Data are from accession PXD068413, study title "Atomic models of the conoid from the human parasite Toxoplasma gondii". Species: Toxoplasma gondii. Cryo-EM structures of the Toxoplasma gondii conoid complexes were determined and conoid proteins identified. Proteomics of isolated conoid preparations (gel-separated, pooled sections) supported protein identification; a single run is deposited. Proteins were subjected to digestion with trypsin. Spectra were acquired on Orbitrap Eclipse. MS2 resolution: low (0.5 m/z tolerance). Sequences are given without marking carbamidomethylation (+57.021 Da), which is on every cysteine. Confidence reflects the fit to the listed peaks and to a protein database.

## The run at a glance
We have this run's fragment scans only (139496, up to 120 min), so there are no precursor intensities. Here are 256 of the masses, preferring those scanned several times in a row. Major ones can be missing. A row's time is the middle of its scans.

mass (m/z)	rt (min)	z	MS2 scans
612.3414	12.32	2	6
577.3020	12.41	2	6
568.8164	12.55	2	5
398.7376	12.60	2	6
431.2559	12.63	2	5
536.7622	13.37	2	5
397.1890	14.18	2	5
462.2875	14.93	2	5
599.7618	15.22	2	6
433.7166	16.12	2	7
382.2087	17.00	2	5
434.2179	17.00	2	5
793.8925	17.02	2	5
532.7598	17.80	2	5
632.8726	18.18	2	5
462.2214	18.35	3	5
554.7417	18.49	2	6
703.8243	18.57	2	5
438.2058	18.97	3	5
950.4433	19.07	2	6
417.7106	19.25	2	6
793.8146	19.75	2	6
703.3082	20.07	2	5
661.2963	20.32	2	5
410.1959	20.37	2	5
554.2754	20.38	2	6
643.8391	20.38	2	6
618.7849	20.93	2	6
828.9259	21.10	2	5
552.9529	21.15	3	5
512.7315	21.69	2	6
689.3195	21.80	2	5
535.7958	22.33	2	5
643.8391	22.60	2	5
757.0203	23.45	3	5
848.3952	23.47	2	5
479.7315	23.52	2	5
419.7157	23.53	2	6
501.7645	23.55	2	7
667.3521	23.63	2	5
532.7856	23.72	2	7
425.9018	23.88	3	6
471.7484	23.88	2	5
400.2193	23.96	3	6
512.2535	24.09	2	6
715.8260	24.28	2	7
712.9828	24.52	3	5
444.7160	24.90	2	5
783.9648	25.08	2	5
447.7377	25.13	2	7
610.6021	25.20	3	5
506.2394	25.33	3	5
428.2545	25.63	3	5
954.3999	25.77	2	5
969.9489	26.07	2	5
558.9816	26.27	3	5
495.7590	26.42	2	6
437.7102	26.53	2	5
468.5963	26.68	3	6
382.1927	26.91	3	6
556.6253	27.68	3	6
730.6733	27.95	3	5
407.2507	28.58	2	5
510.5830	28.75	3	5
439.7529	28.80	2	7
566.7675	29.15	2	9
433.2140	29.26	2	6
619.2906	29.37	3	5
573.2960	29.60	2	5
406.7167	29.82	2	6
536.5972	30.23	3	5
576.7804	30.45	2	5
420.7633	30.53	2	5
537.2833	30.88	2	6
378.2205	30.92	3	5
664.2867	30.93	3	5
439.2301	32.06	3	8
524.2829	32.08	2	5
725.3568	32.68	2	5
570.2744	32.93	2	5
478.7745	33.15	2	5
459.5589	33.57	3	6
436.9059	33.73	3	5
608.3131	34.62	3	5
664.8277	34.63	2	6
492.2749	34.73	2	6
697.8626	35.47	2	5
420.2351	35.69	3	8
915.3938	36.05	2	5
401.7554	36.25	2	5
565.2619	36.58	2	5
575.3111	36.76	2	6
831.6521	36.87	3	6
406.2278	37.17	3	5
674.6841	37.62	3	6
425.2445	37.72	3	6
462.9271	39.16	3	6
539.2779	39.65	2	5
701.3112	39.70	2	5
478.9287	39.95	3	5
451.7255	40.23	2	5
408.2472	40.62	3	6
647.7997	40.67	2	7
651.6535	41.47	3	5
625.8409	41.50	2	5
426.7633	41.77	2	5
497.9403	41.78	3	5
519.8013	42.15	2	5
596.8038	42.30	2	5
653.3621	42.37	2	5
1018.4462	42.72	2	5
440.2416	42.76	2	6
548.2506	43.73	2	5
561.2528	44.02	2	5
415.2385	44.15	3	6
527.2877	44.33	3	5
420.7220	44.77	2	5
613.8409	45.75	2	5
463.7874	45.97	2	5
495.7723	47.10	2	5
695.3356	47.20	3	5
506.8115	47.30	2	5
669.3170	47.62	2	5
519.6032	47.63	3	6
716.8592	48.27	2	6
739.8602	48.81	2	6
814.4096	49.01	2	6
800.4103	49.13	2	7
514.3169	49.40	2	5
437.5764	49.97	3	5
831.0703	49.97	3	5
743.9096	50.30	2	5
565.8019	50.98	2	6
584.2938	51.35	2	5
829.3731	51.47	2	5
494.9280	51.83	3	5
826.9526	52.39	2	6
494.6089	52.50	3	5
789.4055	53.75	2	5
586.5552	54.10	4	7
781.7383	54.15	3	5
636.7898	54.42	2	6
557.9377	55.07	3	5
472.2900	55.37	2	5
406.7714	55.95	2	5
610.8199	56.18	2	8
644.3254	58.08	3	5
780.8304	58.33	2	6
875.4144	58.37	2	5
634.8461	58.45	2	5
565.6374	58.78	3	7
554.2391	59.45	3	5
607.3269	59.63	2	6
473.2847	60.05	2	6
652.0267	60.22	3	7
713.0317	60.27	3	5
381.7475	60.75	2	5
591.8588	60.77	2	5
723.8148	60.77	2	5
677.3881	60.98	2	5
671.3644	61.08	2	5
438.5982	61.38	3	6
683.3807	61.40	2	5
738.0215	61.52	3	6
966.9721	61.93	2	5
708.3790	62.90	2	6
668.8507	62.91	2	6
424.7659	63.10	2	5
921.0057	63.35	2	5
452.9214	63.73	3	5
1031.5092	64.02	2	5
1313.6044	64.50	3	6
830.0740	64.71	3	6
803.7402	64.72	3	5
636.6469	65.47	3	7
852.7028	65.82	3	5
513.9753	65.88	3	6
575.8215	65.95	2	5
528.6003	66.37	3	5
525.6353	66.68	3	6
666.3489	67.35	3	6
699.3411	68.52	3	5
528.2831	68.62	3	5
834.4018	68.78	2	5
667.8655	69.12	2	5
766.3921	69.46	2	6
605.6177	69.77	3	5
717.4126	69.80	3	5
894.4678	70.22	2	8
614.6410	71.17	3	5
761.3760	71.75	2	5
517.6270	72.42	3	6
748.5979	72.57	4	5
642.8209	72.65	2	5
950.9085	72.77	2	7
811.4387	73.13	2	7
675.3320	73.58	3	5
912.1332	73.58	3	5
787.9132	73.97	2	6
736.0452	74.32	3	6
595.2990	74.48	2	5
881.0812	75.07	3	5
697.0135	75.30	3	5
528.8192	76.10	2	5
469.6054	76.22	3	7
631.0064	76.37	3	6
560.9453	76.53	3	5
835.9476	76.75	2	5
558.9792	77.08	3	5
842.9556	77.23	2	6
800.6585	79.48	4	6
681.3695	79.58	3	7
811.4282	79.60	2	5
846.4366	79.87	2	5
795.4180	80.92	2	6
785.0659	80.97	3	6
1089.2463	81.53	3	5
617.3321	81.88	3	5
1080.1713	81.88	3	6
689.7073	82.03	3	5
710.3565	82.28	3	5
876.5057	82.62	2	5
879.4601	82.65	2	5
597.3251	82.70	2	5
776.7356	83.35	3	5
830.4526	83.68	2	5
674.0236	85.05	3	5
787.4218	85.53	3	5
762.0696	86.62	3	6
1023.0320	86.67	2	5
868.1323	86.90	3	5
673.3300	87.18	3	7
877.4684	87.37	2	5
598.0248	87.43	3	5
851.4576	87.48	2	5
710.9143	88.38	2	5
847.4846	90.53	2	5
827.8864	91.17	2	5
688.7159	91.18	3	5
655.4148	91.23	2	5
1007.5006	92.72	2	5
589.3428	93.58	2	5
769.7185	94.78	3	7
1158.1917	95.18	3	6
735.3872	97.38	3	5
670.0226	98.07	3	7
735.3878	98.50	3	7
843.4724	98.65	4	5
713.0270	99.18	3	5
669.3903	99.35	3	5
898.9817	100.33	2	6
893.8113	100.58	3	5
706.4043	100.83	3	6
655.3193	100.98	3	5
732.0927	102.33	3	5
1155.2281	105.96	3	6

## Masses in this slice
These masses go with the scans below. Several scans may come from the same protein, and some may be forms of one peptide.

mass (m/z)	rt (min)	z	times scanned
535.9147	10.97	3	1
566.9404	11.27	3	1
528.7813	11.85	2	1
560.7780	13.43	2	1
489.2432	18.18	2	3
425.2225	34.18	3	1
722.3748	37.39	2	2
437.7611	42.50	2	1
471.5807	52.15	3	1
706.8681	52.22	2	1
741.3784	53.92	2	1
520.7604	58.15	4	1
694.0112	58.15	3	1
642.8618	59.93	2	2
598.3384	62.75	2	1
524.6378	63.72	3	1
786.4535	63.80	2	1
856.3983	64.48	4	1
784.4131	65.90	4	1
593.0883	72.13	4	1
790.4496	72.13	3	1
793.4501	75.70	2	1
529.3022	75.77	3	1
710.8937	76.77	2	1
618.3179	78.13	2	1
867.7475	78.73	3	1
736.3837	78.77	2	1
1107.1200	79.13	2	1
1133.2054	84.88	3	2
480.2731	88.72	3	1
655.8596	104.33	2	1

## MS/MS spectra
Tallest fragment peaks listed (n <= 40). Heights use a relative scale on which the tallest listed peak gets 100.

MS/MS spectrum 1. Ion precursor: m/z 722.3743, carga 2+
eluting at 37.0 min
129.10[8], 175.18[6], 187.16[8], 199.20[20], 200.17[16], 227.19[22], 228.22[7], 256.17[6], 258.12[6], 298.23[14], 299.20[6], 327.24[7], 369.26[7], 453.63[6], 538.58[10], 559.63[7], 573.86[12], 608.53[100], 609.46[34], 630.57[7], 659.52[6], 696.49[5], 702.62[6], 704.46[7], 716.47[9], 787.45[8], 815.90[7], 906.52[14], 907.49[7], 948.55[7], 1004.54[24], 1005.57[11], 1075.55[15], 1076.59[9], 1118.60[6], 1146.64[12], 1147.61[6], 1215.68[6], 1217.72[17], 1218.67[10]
Match: LLAAAGCAGHFVEK, firm
Peaks accounted for: {"y9": 1004.54, "b2": 227.19, "a2": 199.20, "y12": 1217.72, "y10": 1075.55, "b3": 298.23, "y11": 1146.64, "y11^2": 573.86, "y9 iso1": 1005.57, "y12 iso1": 1218.67, "y10^2": 538.58, "y6": 716.47, "y10 iso1": 1076.59, "y7": 787.45, "y1-H2O": 129.10, "b4": 369.26, "y2-H2O": 258.12, "y5": 659.52, "y11 iso1": 1147.61}

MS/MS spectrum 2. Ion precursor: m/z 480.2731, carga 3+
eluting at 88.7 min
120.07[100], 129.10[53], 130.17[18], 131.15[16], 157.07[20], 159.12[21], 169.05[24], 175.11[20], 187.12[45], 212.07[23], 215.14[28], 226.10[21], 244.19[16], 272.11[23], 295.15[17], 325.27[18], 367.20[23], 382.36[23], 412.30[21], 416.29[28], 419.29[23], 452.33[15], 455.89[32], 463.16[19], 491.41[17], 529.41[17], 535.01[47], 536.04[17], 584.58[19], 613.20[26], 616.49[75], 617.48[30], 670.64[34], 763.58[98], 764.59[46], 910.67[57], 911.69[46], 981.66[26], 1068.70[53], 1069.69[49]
Match: VDGVSAFFSLLRK, firm
Peaks accounted for: {"F immonium": 120.07, "y6": 763.58, "y5": 616.49, "y7": 910.67, "y9": 1068.70, "y1-H2O": 129.10, "y9^2": 535.01, "y6 iso1": 764.59, "a2": 187.12, "y12^2": 670.64, "y7^2 or b9^2": 455.89, "y5 iso1": 617.48, "y3": 416.29, "b2": 215.14, "y8": 981.66, "y11^2": 613.20, "y6^2": 382.36, "b3": 272.11, "b8^2": 412.30, "y10^2": 584.58, "y8^2": 491.41, "y4": 529.41, "a3": 244.19}

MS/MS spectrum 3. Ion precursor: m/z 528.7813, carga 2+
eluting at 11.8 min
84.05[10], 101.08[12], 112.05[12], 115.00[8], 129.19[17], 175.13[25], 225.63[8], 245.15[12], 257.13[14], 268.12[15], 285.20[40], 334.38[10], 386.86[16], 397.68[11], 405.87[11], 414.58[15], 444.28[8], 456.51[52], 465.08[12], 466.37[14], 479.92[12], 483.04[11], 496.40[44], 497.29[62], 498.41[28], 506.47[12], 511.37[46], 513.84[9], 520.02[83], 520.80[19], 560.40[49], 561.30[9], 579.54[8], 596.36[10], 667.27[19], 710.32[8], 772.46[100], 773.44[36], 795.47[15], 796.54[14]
Match: GARPDVAQSR, firm
Peaks accounted for: {"y7": 772.46, "parent-H2O^2": 520.02, "b5": 497.29, "y5": 560.40, "b3": 285.20, "y7 iso1": 773.44, "b5 iso1": 498.41, "y1": 175.13, "b7": 667.27, "b2": 129.19, "y7^2": 386.86, "b8": 795.47, "b3-NH3": 268.12, "a3": 257.13, "y2-NH3": 245.15, "a2": 101.08, "y8^2": 465.08, "b6": 596.36, "b7^2": 334.38, "y5 iso1": 561.30, "y4-NH3": 444.28}

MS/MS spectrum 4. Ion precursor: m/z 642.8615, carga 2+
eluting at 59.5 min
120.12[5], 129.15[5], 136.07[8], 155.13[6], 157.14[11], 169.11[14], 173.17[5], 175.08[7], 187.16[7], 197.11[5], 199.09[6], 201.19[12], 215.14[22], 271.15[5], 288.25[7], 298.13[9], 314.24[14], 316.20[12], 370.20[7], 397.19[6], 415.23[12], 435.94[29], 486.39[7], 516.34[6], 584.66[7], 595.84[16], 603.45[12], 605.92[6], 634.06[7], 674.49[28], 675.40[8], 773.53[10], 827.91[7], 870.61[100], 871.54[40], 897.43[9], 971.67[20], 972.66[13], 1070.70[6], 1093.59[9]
Match: VDVTPVASVELR, firm
Peaks accounted for: {"y8": 870.61, "y8 iso1": 871.54, "y8^2": 435.94, "y6": 674.49, "b2": 215.14, "y9": 971.67, "b3": 314.24, "y9 iso1": 972.66, "y5": 603.45, "b4": 415.23, "y1-H2O": 157.14, "y7": 773.53, "b11-NH3": 1093.59, "y6 iso1": 675.40, "y9^2": 486.39, "y1": 175.08, "parent-H2O^2": 634.06, "a2": 187.16, "y2": 288.25, "y10": 1070.70, "b4-H2O": 397.19, "y4": 516.34, "y2-NH3": 271.15, "b2-H2O": 197.11}

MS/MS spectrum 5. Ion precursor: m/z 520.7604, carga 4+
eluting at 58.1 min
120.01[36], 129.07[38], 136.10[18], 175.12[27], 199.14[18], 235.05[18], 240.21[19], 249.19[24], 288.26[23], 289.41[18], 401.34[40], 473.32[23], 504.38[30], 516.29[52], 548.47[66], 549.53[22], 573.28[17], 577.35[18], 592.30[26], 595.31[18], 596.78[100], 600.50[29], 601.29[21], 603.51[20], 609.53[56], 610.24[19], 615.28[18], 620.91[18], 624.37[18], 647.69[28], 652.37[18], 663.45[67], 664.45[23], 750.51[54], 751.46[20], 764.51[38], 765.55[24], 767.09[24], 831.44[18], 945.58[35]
Match: KEESEGGKADGELSDFLLR, firm
Peaks accounted for: {"y5": 663.45, "y4": 548.47, "b12^2": 609.53, "y6": 750.51, "y3": 401.34, "F immonium": 120.01, "b12-H2O^2": 600.50, "y1": 175.12, "b15^2": 767.09, "y2": 288.26, "y5 iso1": 664.45, "b14^3": 473.32, "y4 iso1": 549.53, "y6 iso1": 751.46, "b2-H2O": 240.21, "b16-H2O^2": 831.44}

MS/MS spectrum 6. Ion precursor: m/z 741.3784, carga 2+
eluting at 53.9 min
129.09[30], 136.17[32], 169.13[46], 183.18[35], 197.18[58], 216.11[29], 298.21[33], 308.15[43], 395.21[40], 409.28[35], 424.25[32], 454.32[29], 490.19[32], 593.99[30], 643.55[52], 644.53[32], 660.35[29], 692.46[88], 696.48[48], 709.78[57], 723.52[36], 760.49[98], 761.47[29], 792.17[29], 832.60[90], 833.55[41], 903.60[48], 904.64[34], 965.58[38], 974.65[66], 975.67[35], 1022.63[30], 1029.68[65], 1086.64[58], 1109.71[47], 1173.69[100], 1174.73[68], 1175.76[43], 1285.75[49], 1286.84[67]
Match: CM[Oxidation]SLAAPQVVYVK, firm
Peaks accounted for: {"y7": 832.60, "y11": 1174.73, "y9": 974.65, "y8": 903.60, "b2": 308.15, "y11 iso1": 1175.76, "y7 iso1": 833.55, "b3": 395.21, "y3": 409.28, "y9 iso1": 975.67, "y8 iso1": 904.64, "Y immonium": 136.17, "y1-H2O": 129.09}

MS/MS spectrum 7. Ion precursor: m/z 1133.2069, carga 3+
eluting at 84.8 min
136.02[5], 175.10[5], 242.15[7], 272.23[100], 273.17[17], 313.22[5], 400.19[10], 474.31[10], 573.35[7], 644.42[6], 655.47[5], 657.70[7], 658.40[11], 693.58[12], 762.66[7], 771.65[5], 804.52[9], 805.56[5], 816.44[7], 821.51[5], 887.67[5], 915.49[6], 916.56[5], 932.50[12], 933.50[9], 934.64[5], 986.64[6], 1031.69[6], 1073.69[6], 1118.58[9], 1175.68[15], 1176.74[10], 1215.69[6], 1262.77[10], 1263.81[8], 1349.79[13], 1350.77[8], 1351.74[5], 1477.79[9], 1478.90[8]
Match: LQASPSAGTWTDVASSVYVQSSGSVQCAVSDPR, firm
Peaks accounted for: {"y2": 272.23, "y11": 1175.68, "y13": 1349.79, "b14^2": 693.58, "y8": 932.50, "y4": 474.31, "y12": 1262.77, "y11 iso1": 1176.74, "b4": 400.19, "y7": 804.52, "y14": 1477.79, "y10": 1118.58, "y14 iso1": 1478.90, "y12 iso1": 1263.81, "y13 iso1": 1350.77, "b2": 242.15, "y5": 573.35, "y6": 644.42, "y9": 1031.69, "b12": 1215.69, "y8-NH3": 915.49, "y7 iso1": 805.56, "b16-H2O^2": 771.65, "Y immonium": 136.02, "b7": 655.47, "y1": 175.10, "b3": 313.22}

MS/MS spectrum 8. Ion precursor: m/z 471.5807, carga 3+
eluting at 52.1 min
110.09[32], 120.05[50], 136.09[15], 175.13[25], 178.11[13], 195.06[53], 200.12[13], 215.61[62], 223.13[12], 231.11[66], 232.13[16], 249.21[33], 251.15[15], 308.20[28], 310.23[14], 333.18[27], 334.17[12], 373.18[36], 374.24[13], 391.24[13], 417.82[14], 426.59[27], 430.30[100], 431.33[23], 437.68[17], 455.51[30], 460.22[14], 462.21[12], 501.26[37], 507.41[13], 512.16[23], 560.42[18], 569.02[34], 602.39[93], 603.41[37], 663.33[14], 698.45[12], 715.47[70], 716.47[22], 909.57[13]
Match: EFNLGHLTAPTGR, firm
Peaks accounted for: {"y4": 430.30, "y6": 602.39, "y7": 715.47, "y4^2": 215.61, "F immonium": 120.05, "y6 iso1": 603.41, "y5": 501.26, "b3-H2O": 373.18, "y11^2": 569.02, "a2": 249.21, "H immonium": 110.09, "y9^2": 455.51, "y3": 333.18, "y8^2": 426.59, "y1": 175.13, "y10^2": 512.16, "y4 iso1": 431.33, "y7 iso1": 716.47, "y2": 232.13, "y5^2": 251.15, "y8-H2O^2": 417.82, "b3": 391.24, "y9": 909.57, "b3-H2O iso1": 374.24, "b6 or y7-NH3": 698.45}

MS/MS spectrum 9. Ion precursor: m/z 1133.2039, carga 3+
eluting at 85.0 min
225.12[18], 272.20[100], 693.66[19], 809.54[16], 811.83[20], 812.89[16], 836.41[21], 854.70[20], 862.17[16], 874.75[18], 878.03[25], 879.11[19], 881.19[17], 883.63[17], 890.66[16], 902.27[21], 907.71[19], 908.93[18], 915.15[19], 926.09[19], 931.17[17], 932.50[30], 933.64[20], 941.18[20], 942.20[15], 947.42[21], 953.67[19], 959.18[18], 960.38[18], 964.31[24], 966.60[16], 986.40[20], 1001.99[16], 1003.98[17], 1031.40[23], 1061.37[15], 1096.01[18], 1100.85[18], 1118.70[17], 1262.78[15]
Same precursor as scan 7 and at about the same time. Shared peaks include that scan's y2, y8, y9, y10 and y12.
Match: LQASPSAGTWTDVASSVYVQSSGSVQCAVSDPR, tentative
Peaks accounted for: {"y2": 272.20, "y8": 932.50, "y9": 1031.40, "y8 iso1": 933.64, "b2-NH3": 225.12, "y10": 1118.70, "y12": 1262.78}

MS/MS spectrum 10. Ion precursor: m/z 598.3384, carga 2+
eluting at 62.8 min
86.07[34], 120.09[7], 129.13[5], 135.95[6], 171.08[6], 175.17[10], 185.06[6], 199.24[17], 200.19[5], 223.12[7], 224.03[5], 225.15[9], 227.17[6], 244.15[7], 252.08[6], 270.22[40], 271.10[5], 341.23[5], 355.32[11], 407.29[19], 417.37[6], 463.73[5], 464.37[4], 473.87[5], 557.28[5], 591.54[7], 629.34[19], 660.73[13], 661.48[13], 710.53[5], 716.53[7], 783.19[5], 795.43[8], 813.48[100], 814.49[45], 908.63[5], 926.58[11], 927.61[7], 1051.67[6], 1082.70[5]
Match: LGVLPSPDLER, firm
Peaks accounted for: {"y7": 813.48, "y7 iso1": 814.49, "b3": 270.22, "y7^2": 407.29, "y5": 629.34, "a4": 355.32, "y8": 926.58, "y1": 175.17, "y7-H2O": 795.43, "y6": 716.53, "y8 iso1": 927.61, "y3": 417.37, "b2": 171.08, "y8^2": 463.73, "y10": 1082.70, "y8-H2O": 908.63}

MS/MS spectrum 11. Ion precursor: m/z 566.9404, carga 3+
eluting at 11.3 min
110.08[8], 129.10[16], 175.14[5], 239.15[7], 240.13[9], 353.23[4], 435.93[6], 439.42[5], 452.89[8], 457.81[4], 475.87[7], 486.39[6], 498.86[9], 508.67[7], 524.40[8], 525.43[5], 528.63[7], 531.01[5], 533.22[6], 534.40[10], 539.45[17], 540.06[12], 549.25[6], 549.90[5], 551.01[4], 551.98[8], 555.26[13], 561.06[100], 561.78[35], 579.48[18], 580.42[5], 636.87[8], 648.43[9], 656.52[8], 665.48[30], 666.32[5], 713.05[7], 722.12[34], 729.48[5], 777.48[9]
Match: QKLGDGEGHESEKER, firm
Peaks accounted for: {"y13^2": 722.12, "y12^2": 665.48, "y10^2": 579.48, "b2^2": 129.10, "y5": 648.43, "b2-NH3": 240.13, "y6": 777.48, "H immonium": 110.08, "y11^2": 636.87, "b2-H2O": 239.15, "y8^2": 486.39, "y1": 175.14, "b3-NH3": 353.23, "y7^2": 457.81}

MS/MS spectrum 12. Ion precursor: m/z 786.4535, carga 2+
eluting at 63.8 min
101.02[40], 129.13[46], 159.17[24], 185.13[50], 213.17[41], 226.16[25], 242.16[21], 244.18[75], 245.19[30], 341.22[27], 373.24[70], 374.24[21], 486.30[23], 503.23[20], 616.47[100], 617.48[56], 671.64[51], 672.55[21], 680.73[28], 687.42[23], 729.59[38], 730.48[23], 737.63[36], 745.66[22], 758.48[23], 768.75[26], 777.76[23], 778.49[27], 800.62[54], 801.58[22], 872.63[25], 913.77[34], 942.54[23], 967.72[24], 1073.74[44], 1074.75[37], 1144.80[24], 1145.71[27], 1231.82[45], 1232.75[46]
Match: VLQSACLALPFKPK, firm
Peaks accounted for: {"y5": 616.47, "y2": 244.18, "y7": 800.62, "a2": 185.13, "y1-H2O": 129.13, "y11": 1231.82, "y9": 1073.74, "b2": 213.17, "y6": 729.59, "y9 iso1": 1074.75, "y8": 913.77, "y12^2": 680.73, "b3": 341.22, "y2-H2O": 226.16, "y10": 1144.80, "parent-H2O^2": 777.76, "y6 iso1": 730.48, "y7 iso1": 801.58}

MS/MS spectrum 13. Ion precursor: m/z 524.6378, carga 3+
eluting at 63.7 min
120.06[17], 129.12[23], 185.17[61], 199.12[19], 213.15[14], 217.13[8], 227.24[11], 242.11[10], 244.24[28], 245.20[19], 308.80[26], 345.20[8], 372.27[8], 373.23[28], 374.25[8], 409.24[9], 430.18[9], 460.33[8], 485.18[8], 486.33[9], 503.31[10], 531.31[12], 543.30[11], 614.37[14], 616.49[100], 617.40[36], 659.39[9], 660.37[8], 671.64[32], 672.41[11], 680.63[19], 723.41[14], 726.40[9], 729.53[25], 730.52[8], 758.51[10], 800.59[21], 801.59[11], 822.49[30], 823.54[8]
Same neutral mass as scan 12, in a different charge state and at about the same time. The peaks in common include that scan's b2, y2, y5, y6, y7 and y12^2.
Match: VLQSACLALPFKPK, firm
Peaks accounted for: {"y5": 616.49, "a2": 185.17, "y5 iso1": 617.40, "y12-H2O^2": 671.64, "y2": 244.24, "y5^2": 308.80, "y6": 729.53, "y1-H2O": 129.12, "y7": 800.59, "y12^2": 680.63, "F immonium": 120.06, "b2": 213.15, "y2-NH3": 227.24, "y7 iso1": 801.59, "b6": 659.39, "y6 iso1": 730.52, "y3": 372.27}

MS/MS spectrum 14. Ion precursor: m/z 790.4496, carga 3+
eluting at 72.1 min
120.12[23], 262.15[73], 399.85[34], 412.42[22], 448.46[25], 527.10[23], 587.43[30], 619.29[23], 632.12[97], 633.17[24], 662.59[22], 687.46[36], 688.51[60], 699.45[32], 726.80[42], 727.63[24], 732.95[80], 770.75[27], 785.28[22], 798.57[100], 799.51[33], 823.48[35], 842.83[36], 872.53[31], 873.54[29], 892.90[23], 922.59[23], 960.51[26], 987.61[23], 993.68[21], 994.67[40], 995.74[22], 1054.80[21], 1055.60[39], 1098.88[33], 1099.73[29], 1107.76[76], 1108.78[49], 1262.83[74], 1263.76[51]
Match: RLASAEAVPVLPGSVVHVLPDSR, firm
Peaks accounted for: {"b8": 798.57, "y12^2": 632.12, "b11": 1107.76, "y12": 1262.83, "y2": 262.15, "y13^2": 688.51, "y12 iso1": 1263.76, "b10": 994.67, "b17^2": 842.83, "y7": 823.48, "b8^2": 399.85, "b8 iso1": 799.51, "b7": 699.45, "y5": 587.43, "b9^2": 448.46, "y8": 922.59, "b10 iso1": 995.74, "y7^2": 412.42, "b21^2": 1054.80}

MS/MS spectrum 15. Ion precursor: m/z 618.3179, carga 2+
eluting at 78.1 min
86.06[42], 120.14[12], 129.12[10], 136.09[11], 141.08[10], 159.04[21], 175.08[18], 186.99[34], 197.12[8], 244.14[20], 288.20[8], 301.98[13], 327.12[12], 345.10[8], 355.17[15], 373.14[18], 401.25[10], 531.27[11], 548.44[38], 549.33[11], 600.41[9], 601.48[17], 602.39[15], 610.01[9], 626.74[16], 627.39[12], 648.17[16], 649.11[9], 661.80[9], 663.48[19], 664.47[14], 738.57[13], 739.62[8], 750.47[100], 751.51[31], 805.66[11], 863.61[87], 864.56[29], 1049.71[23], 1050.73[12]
Relative to scan 5, this peptide measures about 844.39 Da lighter. Recurring here: that scan's y1, y2, y3, y4, y5 and y6.
Match: ADGELSDFLLR, firm
Peaks accounted for: {"y6": 750.47, "y7": 863.61, "L/I immonium": 86.06, "y4": 548.44, "b2": 186.99, "y6 iso1": 751.51, "y7 iso1": 864.56, "y9": 1049.71, "a2": 159.04, "b3": 244.14, "y5": 663.48, "y1": 175.08, "b4": 373.14, "b4-H2O": 355.17, "F immonium": 120.14, "y9 iso1": 1050.73, "y4 iso1": 549.33, "y3": 401.25, "y2": 288.20, "a4": 345.10}

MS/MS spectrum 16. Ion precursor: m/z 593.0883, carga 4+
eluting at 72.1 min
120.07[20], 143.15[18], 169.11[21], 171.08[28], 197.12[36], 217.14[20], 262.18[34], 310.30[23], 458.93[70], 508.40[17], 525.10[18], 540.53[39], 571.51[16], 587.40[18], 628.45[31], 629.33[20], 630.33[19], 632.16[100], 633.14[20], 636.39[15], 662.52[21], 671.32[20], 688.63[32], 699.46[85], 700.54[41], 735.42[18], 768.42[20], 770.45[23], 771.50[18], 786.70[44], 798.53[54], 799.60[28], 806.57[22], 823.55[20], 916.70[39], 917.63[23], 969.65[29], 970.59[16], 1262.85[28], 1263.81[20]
Same neutral mass as scan 14, at another charge and at about the same time. Recurring here: scan 14's b7, b8, y2, y5, y7, y12, y12^2 and y13^2.
Match: RLASAEAVPVLPGSVVHVLPDSR, firm
Peaks accounted for: {"y12^2": 632.16, "b7": 699.46, "b8": 798.53, "y15^2": 786.70, "b7 iso1": 700.54, "y2": 262.18, "y13^2": 688.63, "b6": 628.45, "b3^2": 171.08, "y12": 1262.85, "b8 iso1": 799.60, "a8": 770.45, "y7-NH3": 806.57, "y12 iso1": 1263.81, "y7": 823.55, "y5": 587.40}

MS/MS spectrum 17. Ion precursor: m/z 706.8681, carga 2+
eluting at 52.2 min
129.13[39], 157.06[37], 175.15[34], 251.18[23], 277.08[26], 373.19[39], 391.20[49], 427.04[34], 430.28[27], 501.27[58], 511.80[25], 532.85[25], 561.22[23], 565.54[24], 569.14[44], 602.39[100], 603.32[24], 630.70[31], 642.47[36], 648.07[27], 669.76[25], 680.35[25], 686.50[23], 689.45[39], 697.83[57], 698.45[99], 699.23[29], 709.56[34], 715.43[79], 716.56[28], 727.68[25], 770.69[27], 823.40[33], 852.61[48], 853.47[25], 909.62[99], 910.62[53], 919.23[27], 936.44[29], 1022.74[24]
Same neutral mass as scan 8, at another charge and at about the same time. Recurring here: scan 8's y4, y5, y6, y7, y8^2, y9, y10^2 and y11^2.
Match: EFNLGHLTAPTGR, firm
Peaks accounted for: {"y6": 602.39, "y9": 909.62, "y7": 715.43, "y5": 501.27, "parent-H2O^2": 697.83, "y9 iso1": 910.62, "b3": 391.20, "y8": 852.61, "y11^2": 569.14, "b3-H2O": 373.19, "y1-H2O": 157.06, "y12^2": 642.47, "y1": 175.15, "y8^2": 427.04, "y7 iso1": 716.56, "y4": 430.28, "b2": 277.08, "y8 iso1": 853.47, "y10^2": 511.80, "b6-H2O": 680.35, "y10": 1022.74, "y6 iso1": 603.32, "b5": 561.22}

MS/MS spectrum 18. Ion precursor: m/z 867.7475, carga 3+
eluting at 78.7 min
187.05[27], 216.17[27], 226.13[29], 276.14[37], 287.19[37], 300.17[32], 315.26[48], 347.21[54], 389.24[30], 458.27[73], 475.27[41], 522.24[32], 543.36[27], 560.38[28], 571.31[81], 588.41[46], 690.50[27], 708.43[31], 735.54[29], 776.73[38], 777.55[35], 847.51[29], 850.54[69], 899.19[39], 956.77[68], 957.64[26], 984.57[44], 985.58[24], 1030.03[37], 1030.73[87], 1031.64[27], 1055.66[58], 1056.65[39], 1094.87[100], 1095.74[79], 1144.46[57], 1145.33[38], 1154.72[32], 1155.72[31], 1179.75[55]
Match: VSGAVEFDDEGDLLVAHACALQER, firm
Peaks accounted for: {"y19^2": 1094.87, "y17^2": 956.77, "y9": 1055.66, "y20^2": 1144.46, "y21^2": 1179.75, "b4": 315.26, "y8": 984.57, "y9 iso1": 1056.65, "y16^2": 899.19, "y18^2": 1030.03, "y10": 1154.72, "b3-H2O": 226.13, "y7": 847.51, "a3": 216.17, "b7": 690.50, "b6": 543.36, "y8 iso1": 985.58}

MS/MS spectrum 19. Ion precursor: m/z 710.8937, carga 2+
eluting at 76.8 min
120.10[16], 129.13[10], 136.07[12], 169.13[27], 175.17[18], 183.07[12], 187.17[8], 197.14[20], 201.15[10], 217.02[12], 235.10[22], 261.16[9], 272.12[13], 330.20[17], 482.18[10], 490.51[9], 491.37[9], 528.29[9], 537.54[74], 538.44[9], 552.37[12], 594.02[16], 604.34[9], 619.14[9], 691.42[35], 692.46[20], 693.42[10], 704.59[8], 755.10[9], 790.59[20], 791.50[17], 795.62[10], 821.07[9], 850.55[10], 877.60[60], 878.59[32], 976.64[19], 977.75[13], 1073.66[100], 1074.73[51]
Match: FSLPVSVSLQTSR, firm
Peaks accounted for: {"y10": 1073.66, "y10^2": 537.54, "y8": 877.60, "y10 iso1": 1074.73, "y6": 691.42, "y8 iso1": 878.59, "b2": 235.10, "y6 iso1": 692.46, "y7": 790.59, "y9": 976.64, "y1": 175.17, "b3-H2O": 330.20, "y11^2": 594.02, "y9 iso1": 977.75, "y5": 604.34}

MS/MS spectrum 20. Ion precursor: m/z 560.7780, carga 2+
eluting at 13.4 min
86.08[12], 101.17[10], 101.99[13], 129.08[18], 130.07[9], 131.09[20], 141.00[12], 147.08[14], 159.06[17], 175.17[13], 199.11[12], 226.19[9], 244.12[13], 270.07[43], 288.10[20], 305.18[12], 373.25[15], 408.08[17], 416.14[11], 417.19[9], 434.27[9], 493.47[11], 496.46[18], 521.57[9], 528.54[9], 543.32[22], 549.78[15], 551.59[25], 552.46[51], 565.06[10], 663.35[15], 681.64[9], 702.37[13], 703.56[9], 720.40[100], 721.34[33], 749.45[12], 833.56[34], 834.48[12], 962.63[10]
Match: ASELGTQEASK, firm
Peaks accounted for: {"y7": 720.40, "b3-H2O": 270.07, "y8": 833.56, "y7 iso1": 721.34, "b3": 288.10, "a2": 131.09, "y1-H2O": 129.08, "b2": 159.06, "y6": 663.35, "a4": 373.25, "y1": 147.08, "y7-H2O": 702.37, "y8 iso1": 834.48, "b2-H2O": 141.00, "L/I immonium": 86.08, "y3": 305.18, "y9": 962.63, "y4": 434.27}

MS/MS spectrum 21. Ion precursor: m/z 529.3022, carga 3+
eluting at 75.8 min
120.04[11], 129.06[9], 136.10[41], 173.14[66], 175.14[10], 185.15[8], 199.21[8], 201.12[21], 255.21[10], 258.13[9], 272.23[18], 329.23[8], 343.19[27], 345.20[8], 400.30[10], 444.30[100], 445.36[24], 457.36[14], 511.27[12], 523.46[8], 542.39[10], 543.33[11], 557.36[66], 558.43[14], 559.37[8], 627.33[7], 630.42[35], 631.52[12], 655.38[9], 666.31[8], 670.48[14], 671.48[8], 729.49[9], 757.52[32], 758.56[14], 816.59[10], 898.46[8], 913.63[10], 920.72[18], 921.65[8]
Match: QSLSGSLPSVSVVGLR, firm
Peaks accounted for: {"y4": 444.30, "y3^2": 173.14, "y11^2": 557.36, "y6": 630.42, "y4 iso1": 445.36, "y5^2": 272.23, "y9^2": 457.36, "y6 iso1": 631.52, "y5": 543.33, "y9": 913.63, "y1": 175.14, "y8": 816.59, "b7-H2O": 655.38, "y7": 729.49, "y3": 345.20, "b3": 329.23, "parent-H2O^3": 523.46, "b2-NH3": 199.21}

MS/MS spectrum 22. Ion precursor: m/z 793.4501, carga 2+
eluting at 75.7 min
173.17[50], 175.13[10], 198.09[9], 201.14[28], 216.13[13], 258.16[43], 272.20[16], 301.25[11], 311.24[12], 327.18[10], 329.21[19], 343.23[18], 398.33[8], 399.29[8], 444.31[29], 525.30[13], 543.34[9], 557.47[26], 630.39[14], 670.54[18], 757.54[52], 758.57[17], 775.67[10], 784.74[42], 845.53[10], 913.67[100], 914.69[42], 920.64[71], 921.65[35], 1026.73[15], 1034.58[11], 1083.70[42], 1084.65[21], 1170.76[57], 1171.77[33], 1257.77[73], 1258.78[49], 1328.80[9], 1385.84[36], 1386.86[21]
Same neutral mass as scan 21, at another charge and at about the same time. Recurring here: that scan's b3, y1, y4, y6, y9 and y11^2.
Match: QSLSGSLPSVSVVGLR, firm
Peaks accounted for: {"y9": 913.67, "y13": 1257.77, "y12": 1170.76, "y13 iso1": 1258.78, "parent-H2O^2": 784.74, "y9 iso1": 914.69, "y12 iso1": 1171.77, "y4": 444.31, "y11^2": 557.47, "b3": 329.21, "y10": 1026.73, "y6": 630.39, "b2": 216.13, "b3-H2O": 311.24, "a3": 301.25, "y1": 175.13, "y3-H2O": 327.18, "b6-NH3 or y5": 543.34, "b2-H2O": 198.09, "b4-NH3": 399.29, "b4-H2O": 398.33}

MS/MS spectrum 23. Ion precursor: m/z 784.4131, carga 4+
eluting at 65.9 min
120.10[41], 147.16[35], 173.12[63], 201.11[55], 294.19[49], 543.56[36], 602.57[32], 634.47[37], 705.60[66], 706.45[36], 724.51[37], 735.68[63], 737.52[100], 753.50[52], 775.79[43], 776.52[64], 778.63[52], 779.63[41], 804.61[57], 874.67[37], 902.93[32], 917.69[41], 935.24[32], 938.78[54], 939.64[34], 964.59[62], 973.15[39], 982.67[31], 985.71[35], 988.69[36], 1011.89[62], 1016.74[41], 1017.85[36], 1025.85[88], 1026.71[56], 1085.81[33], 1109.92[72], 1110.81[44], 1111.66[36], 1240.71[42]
Match: FALCTGRPSSRPTASSAGASSPALVASSLSLK, good
Peaks accounted for: {"b21^2": 1025.85, "b23^2": 1109.92, "y7": 705.60, "y8": 804.61, "b19^2": 938.78, "F immonium": 120.10, "y9": 917.69, "y30^3 or b20-H2O^2": 973.15, "y6": 634.47, "b17^2": 874.67, "y7 iso1": 706.45, "y10": 988.69, "y11^2": 543.56, "y1": 147.16, "y11": 1085.81, "y20^2 or b18^2": 902.93, "b18^3": 602.57}

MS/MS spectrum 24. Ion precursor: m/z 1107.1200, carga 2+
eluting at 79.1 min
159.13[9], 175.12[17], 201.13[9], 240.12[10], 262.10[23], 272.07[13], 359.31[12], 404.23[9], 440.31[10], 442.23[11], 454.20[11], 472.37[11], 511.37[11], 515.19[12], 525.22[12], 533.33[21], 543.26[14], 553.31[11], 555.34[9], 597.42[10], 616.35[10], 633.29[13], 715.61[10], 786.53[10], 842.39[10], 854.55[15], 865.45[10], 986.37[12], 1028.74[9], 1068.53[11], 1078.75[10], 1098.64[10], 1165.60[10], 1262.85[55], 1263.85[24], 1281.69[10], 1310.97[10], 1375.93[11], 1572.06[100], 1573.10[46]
Relative to scan 16, the neutral mass is about 156.10 Da lighter. Recurring here: that scan's y2, y12 and y15^2. Shifted by that mass: that scan's b6 to 472.37 (b5 here), b7 to 543.26 (b6 here).
Match: LASAEAVPVLPGSVVHVLPDSR, good
Peaks accounted for: {"y15": 1572.06, "y12": 1262.85, "y15 iso1": 1573.10, "y12 iso1": 1263.85, "y2": 262.10, "y1": 175.12, "b6": 543.26, "b3": 272.07, "y3-H2O": 359.31, "b6-H2O": 525.22, "y13": 1375.93, "b5-H2O": 454.20, "b5": 472.37, "y15^2": 786.53, "y11": 1165.60}

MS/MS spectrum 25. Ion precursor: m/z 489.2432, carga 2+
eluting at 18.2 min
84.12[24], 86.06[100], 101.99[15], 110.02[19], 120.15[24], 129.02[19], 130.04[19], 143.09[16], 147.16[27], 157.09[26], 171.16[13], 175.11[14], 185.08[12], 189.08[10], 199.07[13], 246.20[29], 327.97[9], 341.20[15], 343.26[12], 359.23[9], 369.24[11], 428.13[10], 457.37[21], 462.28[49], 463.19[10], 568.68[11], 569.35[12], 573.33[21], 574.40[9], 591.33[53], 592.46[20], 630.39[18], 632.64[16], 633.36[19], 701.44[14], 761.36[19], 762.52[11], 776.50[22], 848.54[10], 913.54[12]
Match: ESGLESEVK, firm
Peaks accounted for: {"L/I immonium": 86.06, "y5": 591.33, "y4": 462.28, "y2": 246.20, "y1": 147.16, "y5-H2O": 573.33, "y5 iso1": 592.46, "y7": 761.36, "a1": 101.99, "b2-H2O": 199.07, "b4-H2O": 369.24, "y7 iso1": 762.52, "y4 iso1": 463.19, "y8": 848.54, "a2": 189.08, "a4": 359.23, "y5-H2O iso1": 574.40}

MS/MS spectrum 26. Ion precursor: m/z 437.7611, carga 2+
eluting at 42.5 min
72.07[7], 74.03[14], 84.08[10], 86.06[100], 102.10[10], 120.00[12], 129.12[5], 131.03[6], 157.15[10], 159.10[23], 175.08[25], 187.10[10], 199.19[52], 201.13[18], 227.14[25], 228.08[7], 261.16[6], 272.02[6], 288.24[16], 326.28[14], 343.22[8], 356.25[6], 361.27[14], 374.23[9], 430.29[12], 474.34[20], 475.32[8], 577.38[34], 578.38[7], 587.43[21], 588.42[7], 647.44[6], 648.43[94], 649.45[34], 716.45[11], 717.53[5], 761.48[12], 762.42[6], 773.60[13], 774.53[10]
Match: LLAFSPAR, firm
Peaks accounted for: {"y6": 648.43, "a2": 199.19, "y5": 577.38, "y6 iso1": 649.45, "y1": 175.08, "b2": 227.14, "y3-NH3": 326.28, "y7": 761.48, "F immonium": 120.00, "y4": 430.29, "y1-H2O": 157.15, "y3": 343.22, "y5 iso1": 578.38, "y7 iso1": 762.42}

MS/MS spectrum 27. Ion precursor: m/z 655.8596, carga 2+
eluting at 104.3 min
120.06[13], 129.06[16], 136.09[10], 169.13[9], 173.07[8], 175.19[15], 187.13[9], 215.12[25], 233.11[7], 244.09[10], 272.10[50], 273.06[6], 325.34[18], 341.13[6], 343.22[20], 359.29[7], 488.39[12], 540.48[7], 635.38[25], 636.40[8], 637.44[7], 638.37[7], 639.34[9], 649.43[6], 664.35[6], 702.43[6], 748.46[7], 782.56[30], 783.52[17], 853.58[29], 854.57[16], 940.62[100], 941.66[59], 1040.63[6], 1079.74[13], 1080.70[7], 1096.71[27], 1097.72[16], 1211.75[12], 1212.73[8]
Against scan 2, the neutral mass is about 128.09 Da lighter. The peaks in common include scan 2's b2 and b3. Moved by the same mass: that scan's y5 to 488.39 (y4 here), y6 to 635.38 (y5 here), y7 to 782.56 (y6 here), y8 to 853.58 (y7 here), y9 to 940.62 (y8 here).
Match: VDGVSAFFSLLR, firm
Peaks accounted for: {"y8": 940.62, "y8 iso1": 941.66, "b3": 272.10, "y6": 782.56, "y7": 853.58, "y10": 1096.71, "b2": 215.12, "y5": 635.38, "a4": 343.22, "y6 iso1": 783.52, "y10 iso1": 1097.72, "y7 iso1": 854.57, "y1": 175.19, "y10-NH3": 1079.74, "F immonium": 120.06, "y11": 1211.75, "y4": 488.39, "a3": 244.09, "a2": 187.13, "y11 iso1": 1212.73, "y5 iso1": 636.40, "y10-NH3 iso1": 1080.70}

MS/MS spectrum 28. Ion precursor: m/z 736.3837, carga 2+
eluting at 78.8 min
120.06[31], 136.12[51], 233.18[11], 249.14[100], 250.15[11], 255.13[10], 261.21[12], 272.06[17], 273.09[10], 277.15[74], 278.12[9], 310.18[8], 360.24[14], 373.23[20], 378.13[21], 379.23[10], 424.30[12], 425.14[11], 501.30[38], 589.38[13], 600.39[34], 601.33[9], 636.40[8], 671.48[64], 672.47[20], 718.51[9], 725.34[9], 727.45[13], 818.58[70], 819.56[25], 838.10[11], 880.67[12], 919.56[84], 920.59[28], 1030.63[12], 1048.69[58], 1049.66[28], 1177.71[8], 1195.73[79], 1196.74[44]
Match: YLFETFAVQTPR, firm
Peaks accounted for: {"a2": 249.14, "y8": 919.56, "y10": 1195.73, "b2": 277.15, "y7": 818.58, "y6": 671.48, "y9": 1048.69, "y10 iso1": 1196.74, "y4": 501.30, "y5": 600.39, "F immonium": 120.06, "y8 iso1": 920.59, "y9 iso1": 1049.66, "y7 iso1": 819.56, "y6 iso1": 672.47, "y3": 373.23, "y10-H2O^2": 589.38, "parent-H2O^2": 727.45, "b3": 424.30, "y9-H2O": 1030.63, "y2-NH3": 255.13, "y5 iso1": 601.33, "y10-H2O": 1177.71, "b5-H2O": 636.40}

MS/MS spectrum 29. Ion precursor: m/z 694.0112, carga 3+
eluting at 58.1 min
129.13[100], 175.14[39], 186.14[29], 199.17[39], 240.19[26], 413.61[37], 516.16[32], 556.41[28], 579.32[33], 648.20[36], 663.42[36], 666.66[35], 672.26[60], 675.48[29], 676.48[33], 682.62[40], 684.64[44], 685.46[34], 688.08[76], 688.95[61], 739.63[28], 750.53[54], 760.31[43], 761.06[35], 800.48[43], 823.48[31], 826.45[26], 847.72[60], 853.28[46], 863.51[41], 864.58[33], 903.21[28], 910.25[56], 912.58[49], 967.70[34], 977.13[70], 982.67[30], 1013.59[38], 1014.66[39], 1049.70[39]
The same neutral mass as scan 5, at another charge and at about the same time. Recurring here: scan 5's y1, y5 and y6.
Match: KEESEGGKADGELSDFLLR, firm
Peaks accounted for: {"parent-H2O^3": 688.08, "y16^2": 847.72, "y6": 750.53, "y7": 863.51, "y12^2": 682.62, "y9": 1049.70, "y1": 175.14, "y5": 663.42, "b10^2": 516.16, "y17-H2O^2": 903.21, "y14^2": 739.63, "b2-H2O": 240.19}

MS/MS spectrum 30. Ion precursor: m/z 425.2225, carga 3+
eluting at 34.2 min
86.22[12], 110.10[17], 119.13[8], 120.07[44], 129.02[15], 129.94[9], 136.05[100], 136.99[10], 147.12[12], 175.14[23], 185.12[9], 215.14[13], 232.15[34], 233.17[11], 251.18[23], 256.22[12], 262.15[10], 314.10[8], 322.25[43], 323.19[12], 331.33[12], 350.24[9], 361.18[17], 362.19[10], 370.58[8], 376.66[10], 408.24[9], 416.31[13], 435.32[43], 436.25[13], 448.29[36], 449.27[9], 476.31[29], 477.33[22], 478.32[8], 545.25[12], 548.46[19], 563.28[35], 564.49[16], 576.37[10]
Match: LHALLYDSEGR, firm
Peaks accounted for: {"Y immonium": 136.05, "b4": 435.32, "b3": 322.25, "y4": 448.29, "y5": 563.28, "y2": 232.15, "y1": 175.14, "b2": 251.18, "b5": 548.46, "y3": 361.18, "H immonium": 110.10, "b4 iso1": 436.25, "y2-NH3": 215.14, "y4 iso1": 449.27}

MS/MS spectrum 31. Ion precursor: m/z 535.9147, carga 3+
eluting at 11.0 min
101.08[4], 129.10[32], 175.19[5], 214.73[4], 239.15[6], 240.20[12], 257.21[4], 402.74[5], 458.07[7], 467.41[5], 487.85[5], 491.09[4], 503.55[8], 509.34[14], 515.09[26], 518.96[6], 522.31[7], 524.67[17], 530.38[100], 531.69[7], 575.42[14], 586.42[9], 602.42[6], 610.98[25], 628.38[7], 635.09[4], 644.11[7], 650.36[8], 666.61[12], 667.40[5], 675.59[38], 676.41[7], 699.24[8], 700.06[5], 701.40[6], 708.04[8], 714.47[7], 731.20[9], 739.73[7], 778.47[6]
Match: QKEASEESCEPRR, firm
Peaks accounted for: {"y11^2": 675.59, "b2^2": 129.10, "y10^2": 610.98, "y9^2": 575.42, "y11-H2O^2 or y11-NH3^2": 666.61, "b2-NH3": 240.20, "y5-H2O": 699.24, "y8^2": 531.69, "b2-H2O": 239.15, "y6^2": 402.74, "y7^2": 467.41, "y1": 175.19, "b2": 257.21, "y3^2": 214.73, "a1": 101.08}

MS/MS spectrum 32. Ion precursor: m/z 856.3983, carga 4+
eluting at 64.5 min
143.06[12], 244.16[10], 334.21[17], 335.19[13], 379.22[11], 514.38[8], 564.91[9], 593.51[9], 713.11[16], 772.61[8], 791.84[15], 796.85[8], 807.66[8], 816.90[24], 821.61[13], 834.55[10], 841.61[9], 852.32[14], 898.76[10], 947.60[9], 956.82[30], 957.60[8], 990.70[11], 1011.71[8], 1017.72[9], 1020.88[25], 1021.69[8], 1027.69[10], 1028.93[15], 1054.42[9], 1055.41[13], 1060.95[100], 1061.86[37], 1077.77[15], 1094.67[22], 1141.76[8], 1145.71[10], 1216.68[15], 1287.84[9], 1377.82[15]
Match: AATPDDNRQTAELQDESGVHAAAGCTYTLFGR, firm
Peaks accounted for: {"y29^3": 1060.95, "y18^2": 956.82, "y19^2": 1020.88, "y13^2 or b20^3": 713.11, "y11": 1216.68, "parent-H2O^4": 852.32, "b2": 143.06, "y3": 379.22, "y16^2": 834.55, "y10": 1145.71, "b3": 244.16, "y17^2": 898.76, "y5": 593.51, "y18-H2O^2": 947.60, "y12": 1287.84, "y21^2": 1141.76, "y19-H2O^2": 1011.71}

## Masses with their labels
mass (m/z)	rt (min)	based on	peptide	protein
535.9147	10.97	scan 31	QKEASEESCEPRR	NUP210 Ig-like domain-containing protein (A0A7J6KH57)
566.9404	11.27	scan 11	QKLGDGEGHESEKER	NUP210 Ig-like domain-containing protein (A0A7J6KH57)
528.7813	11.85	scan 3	GARPDVAQSR	NUP210 Ig-like domain-containing protein (A0A7J6KH57)
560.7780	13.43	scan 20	ASELGTQEASK	NUP210 Ig-like domain-containing protein (A0A7J6KH57)
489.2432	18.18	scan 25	ESGLESEVK	NUP210 Ig-like domain-containing protein (A0A7J6KH57)
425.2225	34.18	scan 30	LHALLYDSEGR	NUP210 Ig-like domain-containing protein (A0A7J6KH57)
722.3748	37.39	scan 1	LLAAAGCAGHFVEK	NUP210 Ig-like domain-containing protein (A0A7J6KH57)
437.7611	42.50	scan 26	LLAFSPAR	NUP210 Ig-like domain-containing protein (A0A7J6KH57)
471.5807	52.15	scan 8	EFNLGHLTAPTGR	NUP210 Ig-like domain-containing protein (A0A7J6KH57)
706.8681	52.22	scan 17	EFNLGHLTAPTGR	NUP210 Ig-like domain-containing protein (A0A7J6KH57)
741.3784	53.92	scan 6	CM[Oxidation]SLAAPQVVYVK	NUP210 Ig-like domain-containing protein (A0A7J6KH57)
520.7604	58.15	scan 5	KEESEGGKADGELSDFLLR	NUP210 Ig-like domain-containing protein (A0A7J6KH57)
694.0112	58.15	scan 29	KEESEGGKADGELSDFLLR	NUP210 Ig-like domain-containing protein (A0A7J6KH57)
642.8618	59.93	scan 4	VDVTPVASVELR	NUP210 Ig-like domain-containing protein (A0A7J6KH57)
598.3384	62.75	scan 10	LGVLPSPDLER	NUP210 Ig-like domain-containing protein (A0A7J6KH57)
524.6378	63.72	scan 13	VLQSACLALPFKPK	NUP210 Ig-like domain-containing protein (A0A7J6KH57)
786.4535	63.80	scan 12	VLQSACLALPFKPK	NUP210 Ig-like domain-containing protein (A0A7J6KH57)
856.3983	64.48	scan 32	AATPDDNRQTAELQDESGVHAAAGCTYTLFGR	NUP210 Ig-like domain-containing protein (A0A7J6KH57)
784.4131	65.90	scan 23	FALCTGRPSSRPTASSAGASSPALVASSLSLK	NUP210 Ig-like domain-containing protein (A0A7J6KH57)
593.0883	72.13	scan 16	RLASAEAVPVLPGSVVHVLPDSR	NUP210 Ig-like domain-containing protein (A0A7J6KH57)
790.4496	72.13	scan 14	RLASAEAVPVLPGSVVHVLPDSR	NUP210 Ig-like domain-containing protein (A0A7J6KH57)
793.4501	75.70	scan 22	QSLSGSLPSVSVVGLR	NUP210 Ig-like domain-containing protein (A0A7J6KH57)
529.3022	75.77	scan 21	QSLSGSLPSVSVVGLR	NUP210 Ig-like domain-containing protein (A0A7J6KH57)
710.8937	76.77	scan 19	FSLPVSVSLQTSR	NUP210 Ig-like domain-containing protein (A0A7J6KH57)
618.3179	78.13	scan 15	ADGELSDFLLR	NUP210 Ig-like domain-containing protein (A0A7J6KH57)
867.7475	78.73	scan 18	VSGAVEFDDEGDLLVAHACALQER	NUP210 Ig-like domain-containing protein (A0A7J6KH57)
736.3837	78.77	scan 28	YLFETFAVQTPR	NUP210 Ig-like domain-containing protein (A0A7J6KH57)
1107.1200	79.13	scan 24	LASAEAVPVLPGSVVHVLPDSR	NUP210 Ig-like domain-containing protein (A0A7J6KH57)
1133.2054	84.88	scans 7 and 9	LQASPSAGTWTDVASSVYVQSSGSVQCAVSDPR	NUP210 Ig-like domain-containing protein (A0A7J6KH57)
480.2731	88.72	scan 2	VDGVSAFFSLLRK	NUP210 Ig-like domain-containing protein (A0A7J6KH57)
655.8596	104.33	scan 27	VDGVSAFFSLLR	NUP210 Ig-like domain-containing protein (A0A7J6KH57)

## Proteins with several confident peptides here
- Scans 1, 2, 3, 4, 5, 6, 7, 8, 10, 11, 12, 13, 14, 15, 16, 17, 18, 19, 20, 21, 22, 23, 24, 25, 26, 27, 28, 29, 30, 31 and 32: 26 peptides of NUP210 Ig-like domain-containing protein (TGRH88_002520, A0A7J6KH57). These scans cover residues 2237-2260, 2343-2358, 2513-2521, 2592-2603, 2710-2732, 2868-2899, 2916-2947, 2963-2975, 2981-3012, 3122-3132, 3137-3147, 3150-3163, 3249-3281, 3317-3340, 3400-3412, 3416-3423, 3447-3482, 3491-3503 and 3508-3522 of its 3869 residues. Scan 9 may belong here too.